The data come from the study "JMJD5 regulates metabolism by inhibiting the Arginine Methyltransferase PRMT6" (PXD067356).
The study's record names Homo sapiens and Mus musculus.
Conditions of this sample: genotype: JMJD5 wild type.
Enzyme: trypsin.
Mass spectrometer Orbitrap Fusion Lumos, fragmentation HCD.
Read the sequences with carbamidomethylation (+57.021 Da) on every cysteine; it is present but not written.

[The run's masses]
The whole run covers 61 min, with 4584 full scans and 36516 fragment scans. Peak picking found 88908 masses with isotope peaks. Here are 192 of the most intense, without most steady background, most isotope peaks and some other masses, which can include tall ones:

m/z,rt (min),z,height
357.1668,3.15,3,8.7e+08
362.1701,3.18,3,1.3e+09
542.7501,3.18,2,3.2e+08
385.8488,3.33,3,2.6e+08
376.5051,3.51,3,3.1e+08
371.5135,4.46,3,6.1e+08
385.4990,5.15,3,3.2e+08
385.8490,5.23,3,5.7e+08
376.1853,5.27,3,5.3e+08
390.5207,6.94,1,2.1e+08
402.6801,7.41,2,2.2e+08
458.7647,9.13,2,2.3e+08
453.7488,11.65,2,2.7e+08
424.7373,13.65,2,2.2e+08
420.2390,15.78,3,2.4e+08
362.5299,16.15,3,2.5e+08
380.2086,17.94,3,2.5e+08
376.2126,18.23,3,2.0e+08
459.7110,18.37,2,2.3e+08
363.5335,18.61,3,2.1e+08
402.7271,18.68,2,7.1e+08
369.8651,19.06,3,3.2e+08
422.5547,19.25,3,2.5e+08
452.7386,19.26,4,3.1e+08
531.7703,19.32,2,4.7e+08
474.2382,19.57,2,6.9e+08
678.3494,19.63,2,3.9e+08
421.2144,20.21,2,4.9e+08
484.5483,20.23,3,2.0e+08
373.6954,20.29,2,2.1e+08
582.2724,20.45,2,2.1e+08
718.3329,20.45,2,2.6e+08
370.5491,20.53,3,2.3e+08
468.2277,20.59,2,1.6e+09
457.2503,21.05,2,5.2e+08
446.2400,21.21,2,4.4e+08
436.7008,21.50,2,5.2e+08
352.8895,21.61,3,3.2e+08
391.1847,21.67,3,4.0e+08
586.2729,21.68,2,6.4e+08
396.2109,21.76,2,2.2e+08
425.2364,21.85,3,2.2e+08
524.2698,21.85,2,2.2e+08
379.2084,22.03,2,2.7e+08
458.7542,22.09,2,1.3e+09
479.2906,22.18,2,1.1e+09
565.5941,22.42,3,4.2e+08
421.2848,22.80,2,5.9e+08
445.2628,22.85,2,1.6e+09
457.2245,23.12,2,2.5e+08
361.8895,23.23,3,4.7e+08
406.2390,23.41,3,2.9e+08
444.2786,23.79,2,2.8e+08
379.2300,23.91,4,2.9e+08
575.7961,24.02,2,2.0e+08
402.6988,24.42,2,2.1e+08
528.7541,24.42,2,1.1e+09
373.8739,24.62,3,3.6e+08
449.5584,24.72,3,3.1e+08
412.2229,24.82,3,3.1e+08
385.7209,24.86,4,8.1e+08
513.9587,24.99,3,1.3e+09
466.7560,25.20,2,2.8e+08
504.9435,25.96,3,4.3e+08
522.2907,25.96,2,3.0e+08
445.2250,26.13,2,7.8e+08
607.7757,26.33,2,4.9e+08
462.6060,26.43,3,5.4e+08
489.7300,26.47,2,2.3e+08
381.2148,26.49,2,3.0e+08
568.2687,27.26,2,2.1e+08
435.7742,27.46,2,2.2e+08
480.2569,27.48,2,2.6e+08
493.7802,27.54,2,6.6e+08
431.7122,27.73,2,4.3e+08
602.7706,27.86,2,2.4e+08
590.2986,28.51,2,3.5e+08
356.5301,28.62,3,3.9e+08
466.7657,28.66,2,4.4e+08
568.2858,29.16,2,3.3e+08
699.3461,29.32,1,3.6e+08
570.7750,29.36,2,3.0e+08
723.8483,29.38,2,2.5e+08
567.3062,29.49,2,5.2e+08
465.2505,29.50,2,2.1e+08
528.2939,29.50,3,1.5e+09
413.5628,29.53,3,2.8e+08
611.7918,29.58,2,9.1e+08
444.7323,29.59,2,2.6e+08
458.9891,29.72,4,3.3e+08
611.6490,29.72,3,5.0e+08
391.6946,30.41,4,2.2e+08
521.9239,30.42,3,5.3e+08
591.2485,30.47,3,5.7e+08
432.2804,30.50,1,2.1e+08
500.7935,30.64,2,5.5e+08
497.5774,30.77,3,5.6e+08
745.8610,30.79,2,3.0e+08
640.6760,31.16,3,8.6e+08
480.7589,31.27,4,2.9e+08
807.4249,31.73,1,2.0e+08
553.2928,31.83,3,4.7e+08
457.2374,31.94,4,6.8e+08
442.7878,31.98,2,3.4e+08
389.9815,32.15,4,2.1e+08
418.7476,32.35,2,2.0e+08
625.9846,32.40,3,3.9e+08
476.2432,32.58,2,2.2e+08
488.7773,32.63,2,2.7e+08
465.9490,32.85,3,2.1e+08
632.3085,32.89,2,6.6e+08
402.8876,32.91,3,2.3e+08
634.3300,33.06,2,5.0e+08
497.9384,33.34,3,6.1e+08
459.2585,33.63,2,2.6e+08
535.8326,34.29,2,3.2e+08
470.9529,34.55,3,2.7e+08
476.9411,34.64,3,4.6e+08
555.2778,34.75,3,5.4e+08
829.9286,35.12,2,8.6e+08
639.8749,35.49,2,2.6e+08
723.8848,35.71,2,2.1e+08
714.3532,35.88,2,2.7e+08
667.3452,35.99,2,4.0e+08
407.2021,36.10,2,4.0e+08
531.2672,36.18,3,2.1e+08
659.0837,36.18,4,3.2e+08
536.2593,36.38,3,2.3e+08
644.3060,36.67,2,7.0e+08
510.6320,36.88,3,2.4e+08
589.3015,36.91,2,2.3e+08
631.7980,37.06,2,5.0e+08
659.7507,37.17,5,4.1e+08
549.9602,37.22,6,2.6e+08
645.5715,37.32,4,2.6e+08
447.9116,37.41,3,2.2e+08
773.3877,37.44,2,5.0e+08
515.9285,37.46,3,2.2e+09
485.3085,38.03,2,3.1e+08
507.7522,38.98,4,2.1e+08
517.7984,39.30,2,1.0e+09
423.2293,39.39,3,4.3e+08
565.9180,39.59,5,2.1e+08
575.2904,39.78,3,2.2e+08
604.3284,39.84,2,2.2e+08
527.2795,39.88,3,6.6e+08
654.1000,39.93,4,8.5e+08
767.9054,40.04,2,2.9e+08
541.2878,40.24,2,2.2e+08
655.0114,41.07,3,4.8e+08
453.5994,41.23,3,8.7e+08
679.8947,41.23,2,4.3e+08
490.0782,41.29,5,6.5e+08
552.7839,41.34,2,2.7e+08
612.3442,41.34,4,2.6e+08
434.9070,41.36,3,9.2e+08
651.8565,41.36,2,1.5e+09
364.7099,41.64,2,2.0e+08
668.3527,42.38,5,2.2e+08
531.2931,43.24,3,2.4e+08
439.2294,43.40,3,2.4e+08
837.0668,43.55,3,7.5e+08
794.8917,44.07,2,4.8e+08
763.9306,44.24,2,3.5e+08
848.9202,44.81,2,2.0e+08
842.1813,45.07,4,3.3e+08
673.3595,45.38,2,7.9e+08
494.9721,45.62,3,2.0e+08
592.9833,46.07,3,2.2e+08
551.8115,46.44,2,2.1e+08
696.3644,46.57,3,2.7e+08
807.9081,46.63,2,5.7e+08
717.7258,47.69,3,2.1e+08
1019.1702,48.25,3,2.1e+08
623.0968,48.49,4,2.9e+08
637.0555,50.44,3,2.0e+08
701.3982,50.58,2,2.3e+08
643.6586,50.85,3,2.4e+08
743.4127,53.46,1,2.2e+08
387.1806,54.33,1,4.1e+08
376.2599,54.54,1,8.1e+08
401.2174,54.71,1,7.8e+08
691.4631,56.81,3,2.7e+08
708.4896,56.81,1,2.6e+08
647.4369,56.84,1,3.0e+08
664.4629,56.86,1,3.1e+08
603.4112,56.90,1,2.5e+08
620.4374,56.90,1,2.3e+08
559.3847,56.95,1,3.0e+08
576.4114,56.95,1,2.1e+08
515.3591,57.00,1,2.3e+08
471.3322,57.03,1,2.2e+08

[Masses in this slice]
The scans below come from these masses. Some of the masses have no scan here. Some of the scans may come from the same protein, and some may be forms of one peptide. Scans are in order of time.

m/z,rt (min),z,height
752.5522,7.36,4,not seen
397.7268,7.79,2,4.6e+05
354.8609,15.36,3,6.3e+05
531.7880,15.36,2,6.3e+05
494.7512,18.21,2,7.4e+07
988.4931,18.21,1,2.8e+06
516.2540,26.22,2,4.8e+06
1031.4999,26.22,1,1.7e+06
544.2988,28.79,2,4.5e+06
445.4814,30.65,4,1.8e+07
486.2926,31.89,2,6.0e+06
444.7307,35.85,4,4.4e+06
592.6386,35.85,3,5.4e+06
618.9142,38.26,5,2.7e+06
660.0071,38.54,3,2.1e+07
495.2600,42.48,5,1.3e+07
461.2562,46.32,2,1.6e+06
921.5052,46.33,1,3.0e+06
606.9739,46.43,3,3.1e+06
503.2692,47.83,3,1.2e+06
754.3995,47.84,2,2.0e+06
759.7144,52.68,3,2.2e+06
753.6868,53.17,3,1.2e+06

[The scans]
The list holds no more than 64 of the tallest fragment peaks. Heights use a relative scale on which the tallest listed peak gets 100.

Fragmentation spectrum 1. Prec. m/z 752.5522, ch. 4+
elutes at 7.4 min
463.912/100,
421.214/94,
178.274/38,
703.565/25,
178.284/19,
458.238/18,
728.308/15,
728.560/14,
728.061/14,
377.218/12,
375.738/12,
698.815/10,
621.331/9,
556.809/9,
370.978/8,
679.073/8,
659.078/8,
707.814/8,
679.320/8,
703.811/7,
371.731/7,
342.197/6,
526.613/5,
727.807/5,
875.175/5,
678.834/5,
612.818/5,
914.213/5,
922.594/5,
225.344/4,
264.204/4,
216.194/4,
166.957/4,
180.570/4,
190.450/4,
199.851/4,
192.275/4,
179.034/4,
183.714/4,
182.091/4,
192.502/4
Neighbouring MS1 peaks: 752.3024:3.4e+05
Candidate peptides: unknown

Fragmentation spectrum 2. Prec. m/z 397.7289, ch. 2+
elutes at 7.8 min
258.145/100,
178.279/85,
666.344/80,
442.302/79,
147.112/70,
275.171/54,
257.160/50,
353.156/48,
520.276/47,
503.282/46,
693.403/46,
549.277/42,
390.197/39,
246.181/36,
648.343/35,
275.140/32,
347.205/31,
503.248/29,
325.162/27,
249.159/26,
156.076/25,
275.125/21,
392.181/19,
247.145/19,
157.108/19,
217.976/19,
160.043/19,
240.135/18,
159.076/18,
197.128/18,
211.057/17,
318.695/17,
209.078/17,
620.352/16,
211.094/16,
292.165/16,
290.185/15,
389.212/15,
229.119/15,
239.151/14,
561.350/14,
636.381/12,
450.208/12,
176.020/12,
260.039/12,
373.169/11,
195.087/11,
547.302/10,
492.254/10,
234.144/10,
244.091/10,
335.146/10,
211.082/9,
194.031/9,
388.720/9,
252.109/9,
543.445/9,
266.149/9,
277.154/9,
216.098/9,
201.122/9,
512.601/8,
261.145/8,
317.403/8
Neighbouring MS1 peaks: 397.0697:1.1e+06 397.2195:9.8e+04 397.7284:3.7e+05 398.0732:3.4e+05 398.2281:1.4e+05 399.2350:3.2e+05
Candidate peptides: unidentified

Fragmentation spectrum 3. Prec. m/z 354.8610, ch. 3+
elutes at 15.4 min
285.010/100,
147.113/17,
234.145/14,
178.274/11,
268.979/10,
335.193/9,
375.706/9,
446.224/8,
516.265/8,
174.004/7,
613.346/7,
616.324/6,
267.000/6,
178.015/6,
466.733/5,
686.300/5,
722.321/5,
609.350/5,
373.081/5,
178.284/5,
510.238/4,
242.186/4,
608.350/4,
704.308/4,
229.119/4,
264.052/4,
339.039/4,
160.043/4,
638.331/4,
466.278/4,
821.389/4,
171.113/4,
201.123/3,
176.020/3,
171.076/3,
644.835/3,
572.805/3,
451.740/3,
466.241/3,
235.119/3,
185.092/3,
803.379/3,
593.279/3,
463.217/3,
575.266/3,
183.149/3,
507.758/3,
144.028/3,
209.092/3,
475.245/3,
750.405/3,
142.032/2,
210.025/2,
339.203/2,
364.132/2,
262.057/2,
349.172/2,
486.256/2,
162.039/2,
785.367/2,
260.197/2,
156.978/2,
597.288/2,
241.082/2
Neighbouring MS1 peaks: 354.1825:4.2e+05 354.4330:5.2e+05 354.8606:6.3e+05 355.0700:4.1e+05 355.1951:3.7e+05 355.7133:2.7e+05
Candidate peptides: {"LKVEEETSK": 0.99}
Source protein: S1 RNA-binding domain-containing protein 1 (SRBD1, Q8N5C6)
Peaks accounted for: 147.113 = y1; 234.145 = y2; 242.186 = b2; 335.193 = y3; 446.224 = y4-H2O; 466.241 = y8-H2O++; 466.733 = y8-NH3++; 475.245 = y8++; 486.256 = internal KVEE; 575.266 = y5-H2O; 593.279 = y5; 704.308 = y6-H2O; 722.321 = y6; 803.379 = y7-H2O; 821.389 = y7

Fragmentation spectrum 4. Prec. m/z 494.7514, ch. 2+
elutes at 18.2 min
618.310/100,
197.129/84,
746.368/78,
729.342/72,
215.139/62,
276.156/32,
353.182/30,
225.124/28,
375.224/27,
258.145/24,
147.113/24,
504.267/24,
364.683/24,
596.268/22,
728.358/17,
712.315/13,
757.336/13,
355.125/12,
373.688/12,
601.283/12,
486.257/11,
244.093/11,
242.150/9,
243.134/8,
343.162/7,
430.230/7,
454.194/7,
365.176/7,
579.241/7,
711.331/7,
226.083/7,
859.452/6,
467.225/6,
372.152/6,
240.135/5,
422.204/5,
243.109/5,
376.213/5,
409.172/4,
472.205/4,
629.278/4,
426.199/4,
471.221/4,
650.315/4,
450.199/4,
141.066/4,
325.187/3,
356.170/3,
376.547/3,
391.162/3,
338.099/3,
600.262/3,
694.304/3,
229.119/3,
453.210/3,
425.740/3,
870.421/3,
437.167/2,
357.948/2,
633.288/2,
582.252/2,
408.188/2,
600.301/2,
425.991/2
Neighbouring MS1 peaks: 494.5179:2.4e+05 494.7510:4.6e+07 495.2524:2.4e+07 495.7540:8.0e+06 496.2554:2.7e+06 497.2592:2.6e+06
Candidate peptides: {"ELQNEVEK": 0.99}
Source protein: Polyadenylate-binding protein 2 (PABPN1, Q86U42) (or a close relative)
Peaks accounted for: 147.113 = y1; 215.139 = a2; 225.124 = b2-H2O; 226.083 = internal NE-H2O; 229.119 = internal EV; 242.150 = internal LQ; 243.109 = internal QN; 243.134 = b2; 244.093 = internal NE; 258.145 = y2-H2O; 276.156 = y2; 343.162 = internal NEV; 353.182 = b3-H2O; 364.683 = y6-H2O++; 365.176 = y6-NH3++; 372.152 = internal QNE; 373.688 = y6++; 375.224 = y3; 430.230 = y7++; 467.225 = b4-H2O; 471.221 = internal QNEV; 472.205 = internal NEVE; 486.257 = y4-H2O; 504.267 = y4; 596.268 = b5-H2O; 600.301 = y5-H2O; 601.283 = y5-NH3; 618.310 = y5; 728.358 = y6-H2O; 729.342 = y6-NH3; 746.368 = y6; 859.452 = y7

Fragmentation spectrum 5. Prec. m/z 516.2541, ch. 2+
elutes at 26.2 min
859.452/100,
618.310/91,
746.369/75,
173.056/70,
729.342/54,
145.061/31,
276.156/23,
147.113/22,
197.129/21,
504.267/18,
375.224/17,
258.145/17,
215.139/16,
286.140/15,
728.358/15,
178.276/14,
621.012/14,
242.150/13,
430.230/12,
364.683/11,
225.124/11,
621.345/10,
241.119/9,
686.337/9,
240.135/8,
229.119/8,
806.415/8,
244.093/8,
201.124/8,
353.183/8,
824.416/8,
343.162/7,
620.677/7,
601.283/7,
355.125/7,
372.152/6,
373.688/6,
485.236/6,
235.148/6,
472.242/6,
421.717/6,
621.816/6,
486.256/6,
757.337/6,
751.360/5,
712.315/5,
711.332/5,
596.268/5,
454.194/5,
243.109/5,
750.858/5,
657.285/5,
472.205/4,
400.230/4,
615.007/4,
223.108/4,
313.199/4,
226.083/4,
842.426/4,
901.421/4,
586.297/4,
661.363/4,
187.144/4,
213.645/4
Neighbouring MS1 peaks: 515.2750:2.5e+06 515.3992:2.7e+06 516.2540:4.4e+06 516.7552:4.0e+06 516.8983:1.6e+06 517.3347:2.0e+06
Relative to scan 4, the neutral mass is about 43.01 Da heavier. Recurring here: scan 4's y2, y3, y4, y5, y6, y6++, y7 and y7++. Shifted by that mass: scan 4's b2 to 286.140.
Candidate peptides: {"[+43.0058]-ELQNEVEK": 0.90}
Source protein: Polyadenylate-binding protein 2 (PABPN1, Q86U42) (or a close relative)
Peaks accounted for: 145.061 = a1; 147.113 = y1; 173.056 = b1; 201.124 = internal EV-CO; 226.083 = internal NE-H2O; 229.119 = internal EV; 242.150 = internal LQ; 243.109 = internal QN; 244.093 = internal NE; 258.145 = a2; 276.156 = y2; 286.140 = b2; 343.162 = internal NEV; 364.683 = y6-H2O++; 372.152 = internal QNE; 373.688 = y6++; 375.224 = y3; 421.717 = y7-NH3++; 430.230 = y7++; 472.205 = internal NEVE; 485.236 = internal LQNE; 486.256 = y4-H2O; 504.267 = y4; 601.283 = y5-NH3; 618.310 = y5; 657.285 = b5; 728.358 = y6-H2O; 729.342 = y6-NH3; 746.369 = y6; 842.426 = y7-NH3; 859.452 = y7

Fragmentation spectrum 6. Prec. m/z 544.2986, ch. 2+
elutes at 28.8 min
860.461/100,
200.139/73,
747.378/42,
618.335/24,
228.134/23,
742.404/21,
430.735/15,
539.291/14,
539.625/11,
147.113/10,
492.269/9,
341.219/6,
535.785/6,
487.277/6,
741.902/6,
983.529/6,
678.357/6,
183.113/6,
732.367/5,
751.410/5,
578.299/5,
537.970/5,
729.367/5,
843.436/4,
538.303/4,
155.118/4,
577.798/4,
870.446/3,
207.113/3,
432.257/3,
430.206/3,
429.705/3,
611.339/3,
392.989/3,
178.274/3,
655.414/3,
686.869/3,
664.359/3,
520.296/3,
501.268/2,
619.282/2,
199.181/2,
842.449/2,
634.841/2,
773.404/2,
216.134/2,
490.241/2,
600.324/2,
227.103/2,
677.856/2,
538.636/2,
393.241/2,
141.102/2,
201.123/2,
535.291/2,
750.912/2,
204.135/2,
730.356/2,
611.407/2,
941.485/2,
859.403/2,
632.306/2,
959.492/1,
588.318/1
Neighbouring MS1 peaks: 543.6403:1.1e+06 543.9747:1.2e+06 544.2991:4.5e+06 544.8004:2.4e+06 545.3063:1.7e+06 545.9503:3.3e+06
Candidate peptides: {"NIIEWREK": 0.99}
Source protein: S1 RNA-binding domain-containing protein 1 (SRBD1, Q8N5C6)
Peaks accounted for: 147.113 = y1; 200.139 = a2; 228.134 = b2; 341.219 = b3; 430.735 = y6++; 432.257 = y3; 487.277 = y7++; 535.291 = precursor-H2O++; 535.785 = precursor-NH3++; 600.324 = y4-H2O; 618.335 = y4; 729.367 = y5-H2O; 730.356 = y5-NH3; 747.378 = y5; 842.449 = y6-H2O; 843.436 = y6-NH3; 860.461 = y6; 941.485 = b7

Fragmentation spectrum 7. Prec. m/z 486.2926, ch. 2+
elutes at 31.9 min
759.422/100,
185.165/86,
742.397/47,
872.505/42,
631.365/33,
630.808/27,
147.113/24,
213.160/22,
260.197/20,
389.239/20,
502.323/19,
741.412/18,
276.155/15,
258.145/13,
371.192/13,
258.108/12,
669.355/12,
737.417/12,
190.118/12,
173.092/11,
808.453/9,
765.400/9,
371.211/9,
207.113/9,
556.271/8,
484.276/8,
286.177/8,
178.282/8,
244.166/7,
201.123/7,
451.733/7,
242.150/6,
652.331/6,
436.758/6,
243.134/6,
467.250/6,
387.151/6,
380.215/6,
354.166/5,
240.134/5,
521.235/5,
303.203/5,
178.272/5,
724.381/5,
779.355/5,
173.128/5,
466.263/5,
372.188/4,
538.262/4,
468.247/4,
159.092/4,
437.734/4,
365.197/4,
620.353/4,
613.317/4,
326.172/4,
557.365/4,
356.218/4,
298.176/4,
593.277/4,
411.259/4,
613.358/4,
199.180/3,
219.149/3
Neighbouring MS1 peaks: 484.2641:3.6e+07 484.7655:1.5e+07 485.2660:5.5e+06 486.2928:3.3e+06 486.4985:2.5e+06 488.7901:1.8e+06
Candidate peptides: {"VLQEILEK": 0.99}
Source protein: YEATS domain-containing protein 2 (YEATS2, Q9ULM3)
Peaks accounted for: 147.113 = y1; 185.165 = a2; 213.160 = b2; 242.150 = internal LQ; 243.134 = internal EI; 258.108 = internal QE; 258.145 = y2-H2O; 276.155 = y2; 356.218 = internal EIL; 371.192 = internal LQE; 371.211 = y6-H2O++; 380.215 = y6++; 389.239 = y3; 436.758 = y7++; 484.276 = internal LQEI; 502.323 = y4; 613.358 = y5-H2O; 631.365 = y5; 741.412 = y6-H2O; 742.397 = y6-NH3; 759.422 = y6; 872.505 = y7

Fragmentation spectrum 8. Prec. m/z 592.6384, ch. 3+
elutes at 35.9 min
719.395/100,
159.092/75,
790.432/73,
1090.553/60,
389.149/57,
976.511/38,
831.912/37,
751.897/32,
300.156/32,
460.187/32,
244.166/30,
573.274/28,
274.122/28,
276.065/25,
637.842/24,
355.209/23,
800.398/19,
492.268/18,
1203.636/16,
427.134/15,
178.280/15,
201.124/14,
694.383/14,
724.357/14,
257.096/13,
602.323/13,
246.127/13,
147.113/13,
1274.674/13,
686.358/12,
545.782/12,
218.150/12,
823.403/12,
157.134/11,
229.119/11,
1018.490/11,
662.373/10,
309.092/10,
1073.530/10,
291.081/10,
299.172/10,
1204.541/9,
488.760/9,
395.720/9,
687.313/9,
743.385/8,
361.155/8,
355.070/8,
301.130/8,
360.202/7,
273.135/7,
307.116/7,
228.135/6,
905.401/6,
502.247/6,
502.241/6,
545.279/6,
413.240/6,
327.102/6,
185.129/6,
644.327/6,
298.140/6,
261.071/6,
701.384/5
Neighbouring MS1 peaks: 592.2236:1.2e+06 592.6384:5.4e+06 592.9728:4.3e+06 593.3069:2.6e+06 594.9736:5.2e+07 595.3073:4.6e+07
Candidate peptides: {"ICDIAINWAGGLHHAK": 0.99}
Source protein: Histone deacetylase 3 (HDAC3, O15379)
Peaks accounted for: 147.113 = y1; 157.134 = internal IA-CO; 159.092 = W immonium; 185.129 = internal IA; 201.124 = y2-NH3; 218.150 = y2; 228.135 = internal IN; 229.119 = internal DI; 246.127 = a2; 273.135 = internal NW-CO; 274.122 = b2; 276.065 = internal CD; 299.172 = internal AIN; 300.156 = internal DIA; 301.130 = internal NW; 355.209 = y3; 360.202 = y7++; 361.155 = a3; 389.149 = b3; 395.720 = y8++; 413.240 = internal DIAI; 460.187 = internal CDIA; 488.760 = y9++; 492.268 = y4; 545.279 = a5; 545.782 = y10++; 573.274 = b5; 602.323 = y11++; 637.842 = y12++; 662.373 = y6; 686.358 = b6; 694.383 = y13++; 719.395 = y7; 743.385 = y14-NH3++; 751.897 = y14++; 790.432 = y8; 800.398 = b7; 823.403 = y15-NH3++; 831.912 = y15++; 976.511 = y9; 1073.530 = y10-NH3; 1090.553 = y10; 1203.636 = y11; 1274.674 = y12

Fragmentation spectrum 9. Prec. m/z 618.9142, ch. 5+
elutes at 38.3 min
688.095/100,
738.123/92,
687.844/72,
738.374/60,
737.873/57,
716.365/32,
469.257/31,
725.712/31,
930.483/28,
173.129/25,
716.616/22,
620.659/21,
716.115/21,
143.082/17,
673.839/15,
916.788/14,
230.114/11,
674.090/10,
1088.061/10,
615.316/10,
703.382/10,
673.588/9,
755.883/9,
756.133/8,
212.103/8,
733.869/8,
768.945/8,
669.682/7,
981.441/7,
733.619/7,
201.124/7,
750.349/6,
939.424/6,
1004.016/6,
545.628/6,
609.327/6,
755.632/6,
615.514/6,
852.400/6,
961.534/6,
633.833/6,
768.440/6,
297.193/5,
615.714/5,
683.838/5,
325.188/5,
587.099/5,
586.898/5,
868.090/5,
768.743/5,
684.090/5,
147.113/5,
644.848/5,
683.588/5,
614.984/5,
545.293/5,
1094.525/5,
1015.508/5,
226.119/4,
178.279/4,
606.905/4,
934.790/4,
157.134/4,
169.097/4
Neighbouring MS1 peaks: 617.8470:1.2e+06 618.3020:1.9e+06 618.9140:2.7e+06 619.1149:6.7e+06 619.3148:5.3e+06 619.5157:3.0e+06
Candidate peptides: {"AASLGCNNKPAFPELDFRSGARVEELNK": 0.90}
Source protein: Nucleotidyltransferase MB21D2 (MB21D2, Q8IYB1)
Peaks accounted for: 143.082 = b2; 147.113 = y1; 212.103 = b3-H2O; 230.114 = b3; 297.193 = internal KPA; 325.188 = b4-H2O; 469.257 = y12+++; 545.293 = y14+++; 545.628 = y14+++ 13C; 615.316 = precursor-H2O^5; 615.514 = precursor-NH3^5; 615.714 = precursor-NH3^5 13C; 620.659 = y16+++; 669.682 = y17+++; 703.382 = y12++; 725.712 = y19+++; 916.788 = y24+++; 930.483 = y16++; 1004.016 = y17++; 1088.061 = y19++

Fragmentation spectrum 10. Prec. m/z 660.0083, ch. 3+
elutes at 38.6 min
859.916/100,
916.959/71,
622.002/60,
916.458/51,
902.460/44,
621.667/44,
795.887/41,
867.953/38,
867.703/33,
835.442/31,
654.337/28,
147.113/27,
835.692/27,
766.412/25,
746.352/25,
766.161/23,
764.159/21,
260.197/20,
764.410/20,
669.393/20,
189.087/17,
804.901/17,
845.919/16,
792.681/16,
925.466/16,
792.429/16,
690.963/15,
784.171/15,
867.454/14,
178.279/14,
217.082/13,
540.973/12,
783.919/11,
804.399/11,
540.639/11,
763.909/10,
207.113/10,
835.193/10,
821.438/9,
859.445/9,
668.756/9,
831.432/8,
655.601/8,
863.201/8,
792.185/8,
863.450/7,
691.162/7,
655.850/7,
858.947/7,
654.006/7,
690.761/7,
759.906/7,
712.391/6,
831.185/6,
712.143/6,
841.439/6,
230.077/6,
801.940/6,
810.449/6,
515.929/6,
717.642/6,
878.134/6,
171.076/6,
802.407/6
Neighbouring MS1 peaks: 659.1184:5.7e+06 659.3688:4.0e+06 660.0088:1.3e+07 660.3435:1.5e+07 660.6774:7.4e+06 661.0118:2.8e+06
Candidate peptides: {"DNEWRLSFARSEVQLK": 0.90}
Source protein: Nucleotidyltransferase MB21D2 (MB21D2, Q8IYB1)
Peaks accounted for: 147.113 = y1; 230.077 = b2; 260.197 = y2; 540.639 = y13+++; 540.973 = y13+++ 13C; 621.667 = y15+++; 622.002 = y15+++ 13C; 654.006 = precursor-H2O+++; 654.337 = precursor-NH3+++; 746.352 = b12++; 795.887 = b13++; 801.940 = y13-NH3++; 810.449 = y13++; 859.916 = b14++; 916.458 = b15++; 916.959 = b15++ 13C

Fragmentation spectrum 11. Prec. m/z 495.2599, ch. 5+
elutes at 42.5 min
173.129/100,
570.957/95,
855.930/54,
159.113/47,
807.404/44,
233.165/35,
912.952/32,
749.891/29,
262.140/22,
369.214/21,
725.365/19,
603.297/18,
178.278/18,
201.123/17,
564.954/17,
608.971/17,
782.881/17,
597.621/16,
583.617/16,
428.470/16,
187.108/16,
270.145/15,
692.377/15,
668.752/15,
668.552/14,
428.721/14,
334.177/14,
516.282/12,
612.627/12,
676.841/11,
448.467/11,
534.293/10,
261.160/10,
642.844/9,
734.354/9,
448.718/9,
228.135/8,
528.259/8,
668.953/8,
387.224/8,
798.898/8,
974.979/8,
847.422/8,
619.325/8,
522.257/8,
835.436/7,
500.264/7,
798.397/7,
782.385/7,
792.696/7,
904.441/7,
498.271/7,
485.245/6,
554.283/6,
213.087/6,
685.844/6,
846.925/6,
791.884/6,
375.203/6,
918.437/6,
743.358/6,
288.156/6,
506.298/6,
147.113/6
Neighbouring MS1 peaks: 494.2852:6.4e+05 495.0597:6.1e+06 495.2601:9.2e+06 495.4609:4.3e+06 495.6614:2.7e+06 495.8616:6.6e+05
Candidate peptides: {"SISVFINPDDVTRPHFRIDDK selected as M+1": 0.99}
Source protein: Nucleotidyltransferase MB21D2 (MB21D2, Q8IYB1)
Peaks accounted for: 147.113 = y1; 159.113 = internal SV-CO; 173.129 = a2; 187.108 = internal SV; 201.123 = b2; 213.087 = internal PD; 228.135 = internal IN; 233.165 = internal FI-CO; 261.160 = internal FI; 262.140 = y2; 270.145 = b3-H2O; 288.156 = b3; 334.177 = internal SVF; 369.214 = b4-H2O; 375.203 = internal FIN; 387.224 = b4; 500.264 = y12+++; 506.298 = a5; 516.282 = b5-H2O; 534.293 = b5; 570.957 = y14+++; 608.971 = y15+++; 642.844 = y10++; 692.377 = y11++; 749.891 = y12++; 798.397 = y13-H2O++; 798.898 = y13-NH3++; 807.404 = y13++; 846.925 = y14-H2O++; 847.422 = y14-NH3++; 855.930 = y14++; 904.441 = y15-NH3++; 912.952 = y15++

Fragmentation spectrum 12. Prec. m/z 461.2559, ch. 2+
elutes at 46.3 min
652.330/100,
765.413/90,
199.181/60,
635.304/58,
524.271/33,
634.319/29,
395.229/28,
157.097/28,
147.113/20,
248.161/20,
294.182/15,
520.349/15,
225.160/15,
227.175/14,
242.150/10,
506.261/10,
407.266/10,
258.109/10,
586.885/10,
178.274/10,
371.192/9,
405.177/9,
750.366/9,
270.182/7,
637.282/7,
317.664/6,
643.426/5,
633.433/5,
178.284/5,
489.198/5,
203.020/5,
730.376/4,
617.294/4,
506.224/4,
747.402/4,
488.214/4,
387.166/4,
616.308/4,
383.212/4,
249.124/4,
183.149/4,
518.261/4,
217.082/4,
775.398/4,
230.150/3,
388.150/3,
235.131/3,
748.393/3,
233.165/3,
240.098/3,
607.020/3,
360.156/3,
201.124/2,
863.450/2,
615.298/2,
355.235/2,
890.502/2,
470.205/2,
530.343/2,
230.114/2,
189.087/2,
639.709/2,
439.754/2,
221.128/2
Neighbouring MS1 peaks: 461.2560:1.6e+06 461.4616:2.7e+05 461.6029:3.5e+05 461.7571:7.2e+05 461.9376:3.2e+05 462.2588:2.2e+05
Candidate peptides: {"[+43.0058]-LIQEFTK": 0.85}
Source protein: Nucleotidyltransferase MB21D2 (MB21D2, Q8IYB1)
Peaks accounted for: 147.113 = y1; 157.097 = b1; 221.128 = internal FT-CO; 230.114 = internal QE-CO; 230.150 = y2-H2O; 240.098 = internal QE-H2O; 242.150 = internal IQ; 248.161 = y2; 249.124 = internal FT; 258.109 = internal QE; 270.182 = b2; 317.664 = y5-H2O++; 371.192 = internal IQE; 383.212 = y6++; 387.166 = internal QEF-H2O; 395.229 = y3; 405.177 = internal QEF; 506.224 = internal QEFT; 506.261 = y4-H2O; 518.261 = internal IQEF; 524.271 = y4; 634.319 = y5-H2O; 635.304 = y5-NH3; 652.330 = y5; 747.402 = y6-H2O; 748.393 = y6-NH3; 765.413 = y6; 775.398 = b6

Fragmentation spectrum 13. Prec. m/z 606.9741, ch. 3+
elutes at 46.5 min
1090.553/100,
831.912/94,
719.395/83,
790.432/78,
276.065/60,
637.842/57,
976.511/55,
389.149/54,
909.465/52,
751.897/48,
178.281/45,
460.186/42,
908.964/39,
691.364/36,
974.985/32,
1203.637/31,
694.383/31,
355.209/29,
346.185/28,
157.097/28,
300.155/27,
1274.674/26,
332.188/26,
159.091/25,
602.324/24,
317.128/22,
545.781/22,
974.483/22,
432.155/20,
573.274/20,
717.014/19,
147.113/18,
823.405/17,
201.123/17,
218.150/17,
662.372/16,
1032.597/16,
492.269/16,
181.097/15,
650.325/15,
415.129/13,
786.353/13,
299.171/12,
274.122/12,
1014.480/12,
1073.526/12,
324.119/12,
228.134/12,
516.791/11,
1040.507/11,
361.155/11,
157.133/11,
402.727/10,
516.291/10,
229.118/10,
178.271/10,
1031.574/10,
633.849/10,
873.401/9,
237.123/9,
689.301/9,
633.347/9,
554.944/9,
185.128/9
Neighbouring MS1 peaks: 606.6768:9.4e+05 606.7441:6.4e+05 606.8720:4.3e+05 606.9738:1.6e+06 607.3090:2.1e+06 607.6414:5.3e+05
Candidate peptides: {"[+43.0058]-ICDIAINWAGGLHHAK": 0.50}
Source protein: Histone deacetylase 3 (HDAC3, O15379), if the peptide is right
Peaks accounted for: 147.113 = y1; 157.097 = b1; 157.133 = internal IA-CO; 159.091 = W immonium; 185.128 = internal IA; 201.123 = y2-NH3; 218.150 = y2; 228.134 = internal IN; 229.118 = internal DI; 276.065 = internal CD; 299.171 = internal AIN; 300.155 = internal DIA; 317.128 = b2; 355.209 = y3; 389.149 = internal CDI; 432.155 = b3; 460.186 = internal CDIA; 492.269 = y4; 545.781 = y10++; 554.944 = y15+++; 602.324 = y11++; 637.842 = y12++; 662.372 = y6; 694.383 = y13++; 719.395 = y7; 751.897 = y14++; 790.432 = y8; 823.405 = y15-NH3++; 831.912 = y15++; 976.511 = y9; 1073.526 = y10-NH3; 1090.553 = y10; 1203.637 = y11; 1274.674 = y12

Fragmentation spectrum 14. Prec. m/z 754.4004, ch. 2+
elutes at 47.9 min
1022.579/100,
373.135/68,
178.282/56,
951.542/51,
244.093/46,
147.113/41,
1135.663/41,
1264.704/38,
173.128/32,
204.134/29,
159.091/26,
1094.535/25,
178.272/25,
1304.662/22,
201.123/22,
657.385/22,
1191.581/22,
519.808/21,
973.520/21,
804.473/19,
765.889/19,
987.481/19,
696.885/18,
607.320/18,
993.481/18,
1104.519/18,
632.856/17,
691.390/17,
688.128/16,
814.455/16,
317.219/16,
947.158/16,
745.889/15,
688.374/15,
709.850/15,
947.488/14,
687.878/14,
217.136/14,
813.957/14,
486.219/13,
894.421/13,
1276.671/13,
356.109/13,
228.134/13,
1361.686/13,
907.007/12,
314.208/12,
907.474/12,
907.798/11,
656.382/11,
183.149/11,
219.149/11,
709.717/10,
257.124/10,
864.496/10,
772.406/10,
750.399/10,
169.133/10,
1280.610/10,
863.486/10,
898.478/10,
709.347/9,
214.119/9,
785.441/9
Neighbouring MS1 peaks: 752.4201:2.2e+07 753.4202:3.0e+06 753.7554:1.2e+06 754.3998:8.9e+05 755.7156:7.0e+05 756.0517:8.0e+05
Candidate peptides: {"DQEIAFLRSMLGK": 0.99}
Source protein: E3 ubiquitin-protein ligase TRAF7 (TRAF7, Q6Q0C0)
Peaks accounted for: 147.113 = y1; 204.134 = y2; 244.093 = b2; 317.219 = y3; 356.109 = b3-NH3; 373.135 = b3; 486.219 = b4; 632.856 = y11++; 687.878 = y12-H2O++; 688.374 = y12-NH3++; 691.390 = y6; 696.885 = y12++; 745.889 = precursor-NH3++; 804.473 = y7; 951.542 = y8; 1022.579 = y9; 1135.663 = y10; 1191.581 = b10; 1264.704 = y11; 1276.671 = a11; 1304.662 = b11; 1361.686 = b12

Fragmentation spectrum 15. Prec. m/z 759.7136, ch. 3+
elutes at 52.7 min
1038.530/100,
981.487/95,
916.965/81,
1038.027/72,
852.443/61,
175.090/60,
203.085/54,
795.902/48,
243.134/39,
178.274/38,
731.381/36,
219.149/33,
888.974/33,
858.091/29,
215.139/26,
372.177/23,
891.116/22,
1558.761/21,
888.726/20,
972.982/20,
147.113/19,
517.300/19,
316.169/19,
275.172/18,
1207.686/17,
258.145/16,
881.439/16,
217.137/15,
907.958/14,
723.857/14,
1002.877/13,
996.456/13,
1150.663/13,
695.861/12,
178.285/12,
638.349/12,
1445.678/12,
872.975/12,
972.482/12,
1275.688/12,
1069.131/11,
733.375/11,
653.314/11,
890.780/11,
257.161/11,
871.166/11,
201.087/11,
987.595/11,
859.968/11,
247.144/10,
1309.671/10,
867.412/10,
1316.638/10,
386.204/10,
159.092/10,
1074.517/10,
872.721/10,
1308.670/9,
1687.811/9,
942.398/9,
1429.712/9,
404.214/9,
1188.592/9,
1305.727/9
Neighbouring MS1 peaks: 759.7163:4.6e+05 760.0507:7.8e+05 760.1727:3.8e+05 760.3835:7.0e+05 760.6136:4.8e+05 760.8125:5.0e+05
Candidate peptides: {"AMLEELEADTARTLTDIEQK": 0.99}
Source protein: E3 ubiquitin-protein ligase TRIM62 (TRIM62, Q9BVG3)
Peaks accounted for: 147.113 = y1; 175.090 = a2; 201.087 = internal EA; 203.085 = b2; 215.139 = internal TL; 243.134 = internal LE; 257.161 = y2-H2O; 258.145 = y2-NH3; 275.172 = y2; 316.169 = b3; 372.177 = internal LEE; 386.204 = y3-H2O; 404.214 = y3; 517.300 = y4; 638.349 = y11++; 695.861 = y12++; 731.381 = y13++; 733.375 = y6; 795.902 = y14++; 852.443 = y15++; 907.958 = y16-H2O++; 916.965 = y16++; 972.482 = y17-H2O++; 972.982 = y17-NH3++; 981.487 = y17++; 1038.027 = y18++; 1038.530 = y18++ 13C; 1275.688 = y11

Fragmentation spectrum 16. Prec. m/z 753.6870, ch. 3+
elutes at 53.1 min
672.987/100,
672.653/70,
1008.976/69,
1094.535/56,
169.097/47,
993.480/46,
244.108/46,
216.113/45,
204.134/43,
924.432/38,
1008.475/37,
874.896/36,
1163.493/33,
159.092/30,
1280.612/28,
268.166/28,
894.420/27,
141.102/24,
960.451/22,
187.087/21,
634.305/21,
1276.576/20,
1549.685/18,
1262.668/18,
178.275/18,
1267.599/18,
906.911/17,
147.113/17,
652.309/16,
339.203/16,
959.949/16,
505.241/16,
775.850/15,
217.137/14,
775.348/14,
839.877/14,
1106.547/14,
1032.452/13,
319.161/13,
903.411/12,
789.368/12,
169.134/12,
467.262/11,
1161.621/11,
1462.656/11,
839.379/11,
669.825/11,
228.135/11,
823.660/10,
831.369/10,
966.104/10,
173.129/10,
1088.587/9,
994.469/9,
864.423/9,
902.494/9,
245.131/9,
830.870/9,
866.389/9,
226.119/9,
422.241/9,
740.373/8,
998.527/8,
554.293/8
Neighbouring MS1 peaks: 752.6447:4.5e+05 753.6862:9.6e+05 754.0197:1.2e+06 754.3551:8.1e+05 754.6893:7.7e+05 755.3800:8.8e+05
Candidate peptides: {"GWPAVAQSWLMENHFWDGK": 0.99}
Source protein: Nucleotidyltransferase MB21D2 (MB21D2, Q8IYB1)
Peaks accounted for: 147.113 = y1; 159.092 = W immonium; 204.134 = y2; 216.113 = a2; 244.108 = b2; 268.166 = internal PAV; 319.161 = y3; 339.203 = internal PAVA; 467.262 = internal PAVAQ; 505.241 = y4; 554.293 = internal PAVAQS; 652.309 = y5; 672.653 = y17+++; 672.987 = y17+++ 13C; 775.348 = y12++; 775.850 = y12++ 13C; 789.368 = y6; 830.870 = y13-NH3++; 831.369 = y13-NH3++ 13C; 839.379 = y13++; 839.877 = y13++ 13C; 866.389 = y14-NH3++; 874.896 = y14++; 903.411 = y7; 924.432 = y15++; 959.949 = y16++; 960.451 = y16++ 13C; 1008.475 = y17++; 1008.976 = y17++ 13C; 1032.452 = y8; 1163.493 = y9; 1276.576 = y10; 1462.656 = y11; 1549.685 = y12

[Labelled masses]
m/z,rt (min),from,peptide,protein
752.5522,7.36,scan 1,unassigned,-
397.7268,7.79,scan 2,unassigned,-
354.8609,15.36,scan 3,LKVEEETSK,SRBD1
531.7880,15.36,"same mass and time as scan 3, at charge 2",LKVEEETSK,SRBD1
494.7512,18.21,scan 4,ELQNEVEK,PABPN1 (or a close relative)
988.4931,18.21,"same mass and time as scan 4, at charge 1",ELQNEVEK,PABPN1 (or a close relative)
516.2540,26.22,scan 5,[+43.0058]-ELQNEVEK,PABPN1 (or a close relative)
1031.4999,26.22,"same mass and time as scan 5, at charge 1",[+43.0058]-ELQNEVEK,PABPN1 (or a close relative)
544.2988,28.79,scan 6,NIIEWREK,SRBD1
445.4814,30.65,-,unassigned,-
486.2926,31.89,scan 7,VLQEILEK,YEATS2
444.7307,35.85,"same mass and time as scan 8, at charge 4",ICDIAINWAGGLHHAK,HDAC3
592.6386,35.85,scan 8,ICDIAINWAGGLHHAK,HDAC3
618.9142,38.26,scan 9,AASLGCNNKPAFPELDFRSGARVEELNK,MB21D2
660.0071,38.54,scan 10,DNEWRLSFARSEVQLK,MB21D2
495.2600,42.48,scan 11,SISVFINPDDVTRPHFRIDDK selected as M+1,MB21D2
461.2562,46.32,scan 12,[+43.0058]-LIQEFTK,MB21D2
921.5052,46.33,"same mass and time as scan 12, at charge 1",[+43.0058]-LIQEFTK,MB21D2
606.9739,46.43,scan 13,[+43.0058]-ICDIAINWAGGLHHAK (only a guess),"HDAC3, if the peptide is right"
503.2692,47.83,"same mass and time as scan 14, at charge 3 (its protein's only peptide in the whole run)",DQEIAFLRSMLGK,TRAF7 (rests on one peptide)
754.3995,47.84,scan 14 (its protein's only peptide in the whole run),DQEIAFLRSMLGK,TRAF7 (rests on one peptide)
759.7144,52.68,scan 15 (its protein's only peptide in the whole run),AMLEELEADTARTLTDIEQK,TRIM62 (rests on one peptide)
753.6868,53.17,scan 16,GWPAVAQSWLMENHFWDGK,MB21D2

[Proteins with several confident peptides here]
- Scans 3 and 6: 2 peptides of S1 RNA-binding domain-containing protein 1 (SRBD1, Q8N5C6). These scans cover residues 133-141 and 731-738 of its 995 residues.
- Scans 9, 10, 11, 12 and 16: 5 peptides of Nucleotidyltransferase MB21D2 (MB21D2, Q8IYB1). These scans cover residues 11-45, 243-261, 284-299 and 469-489 of its 491 residues.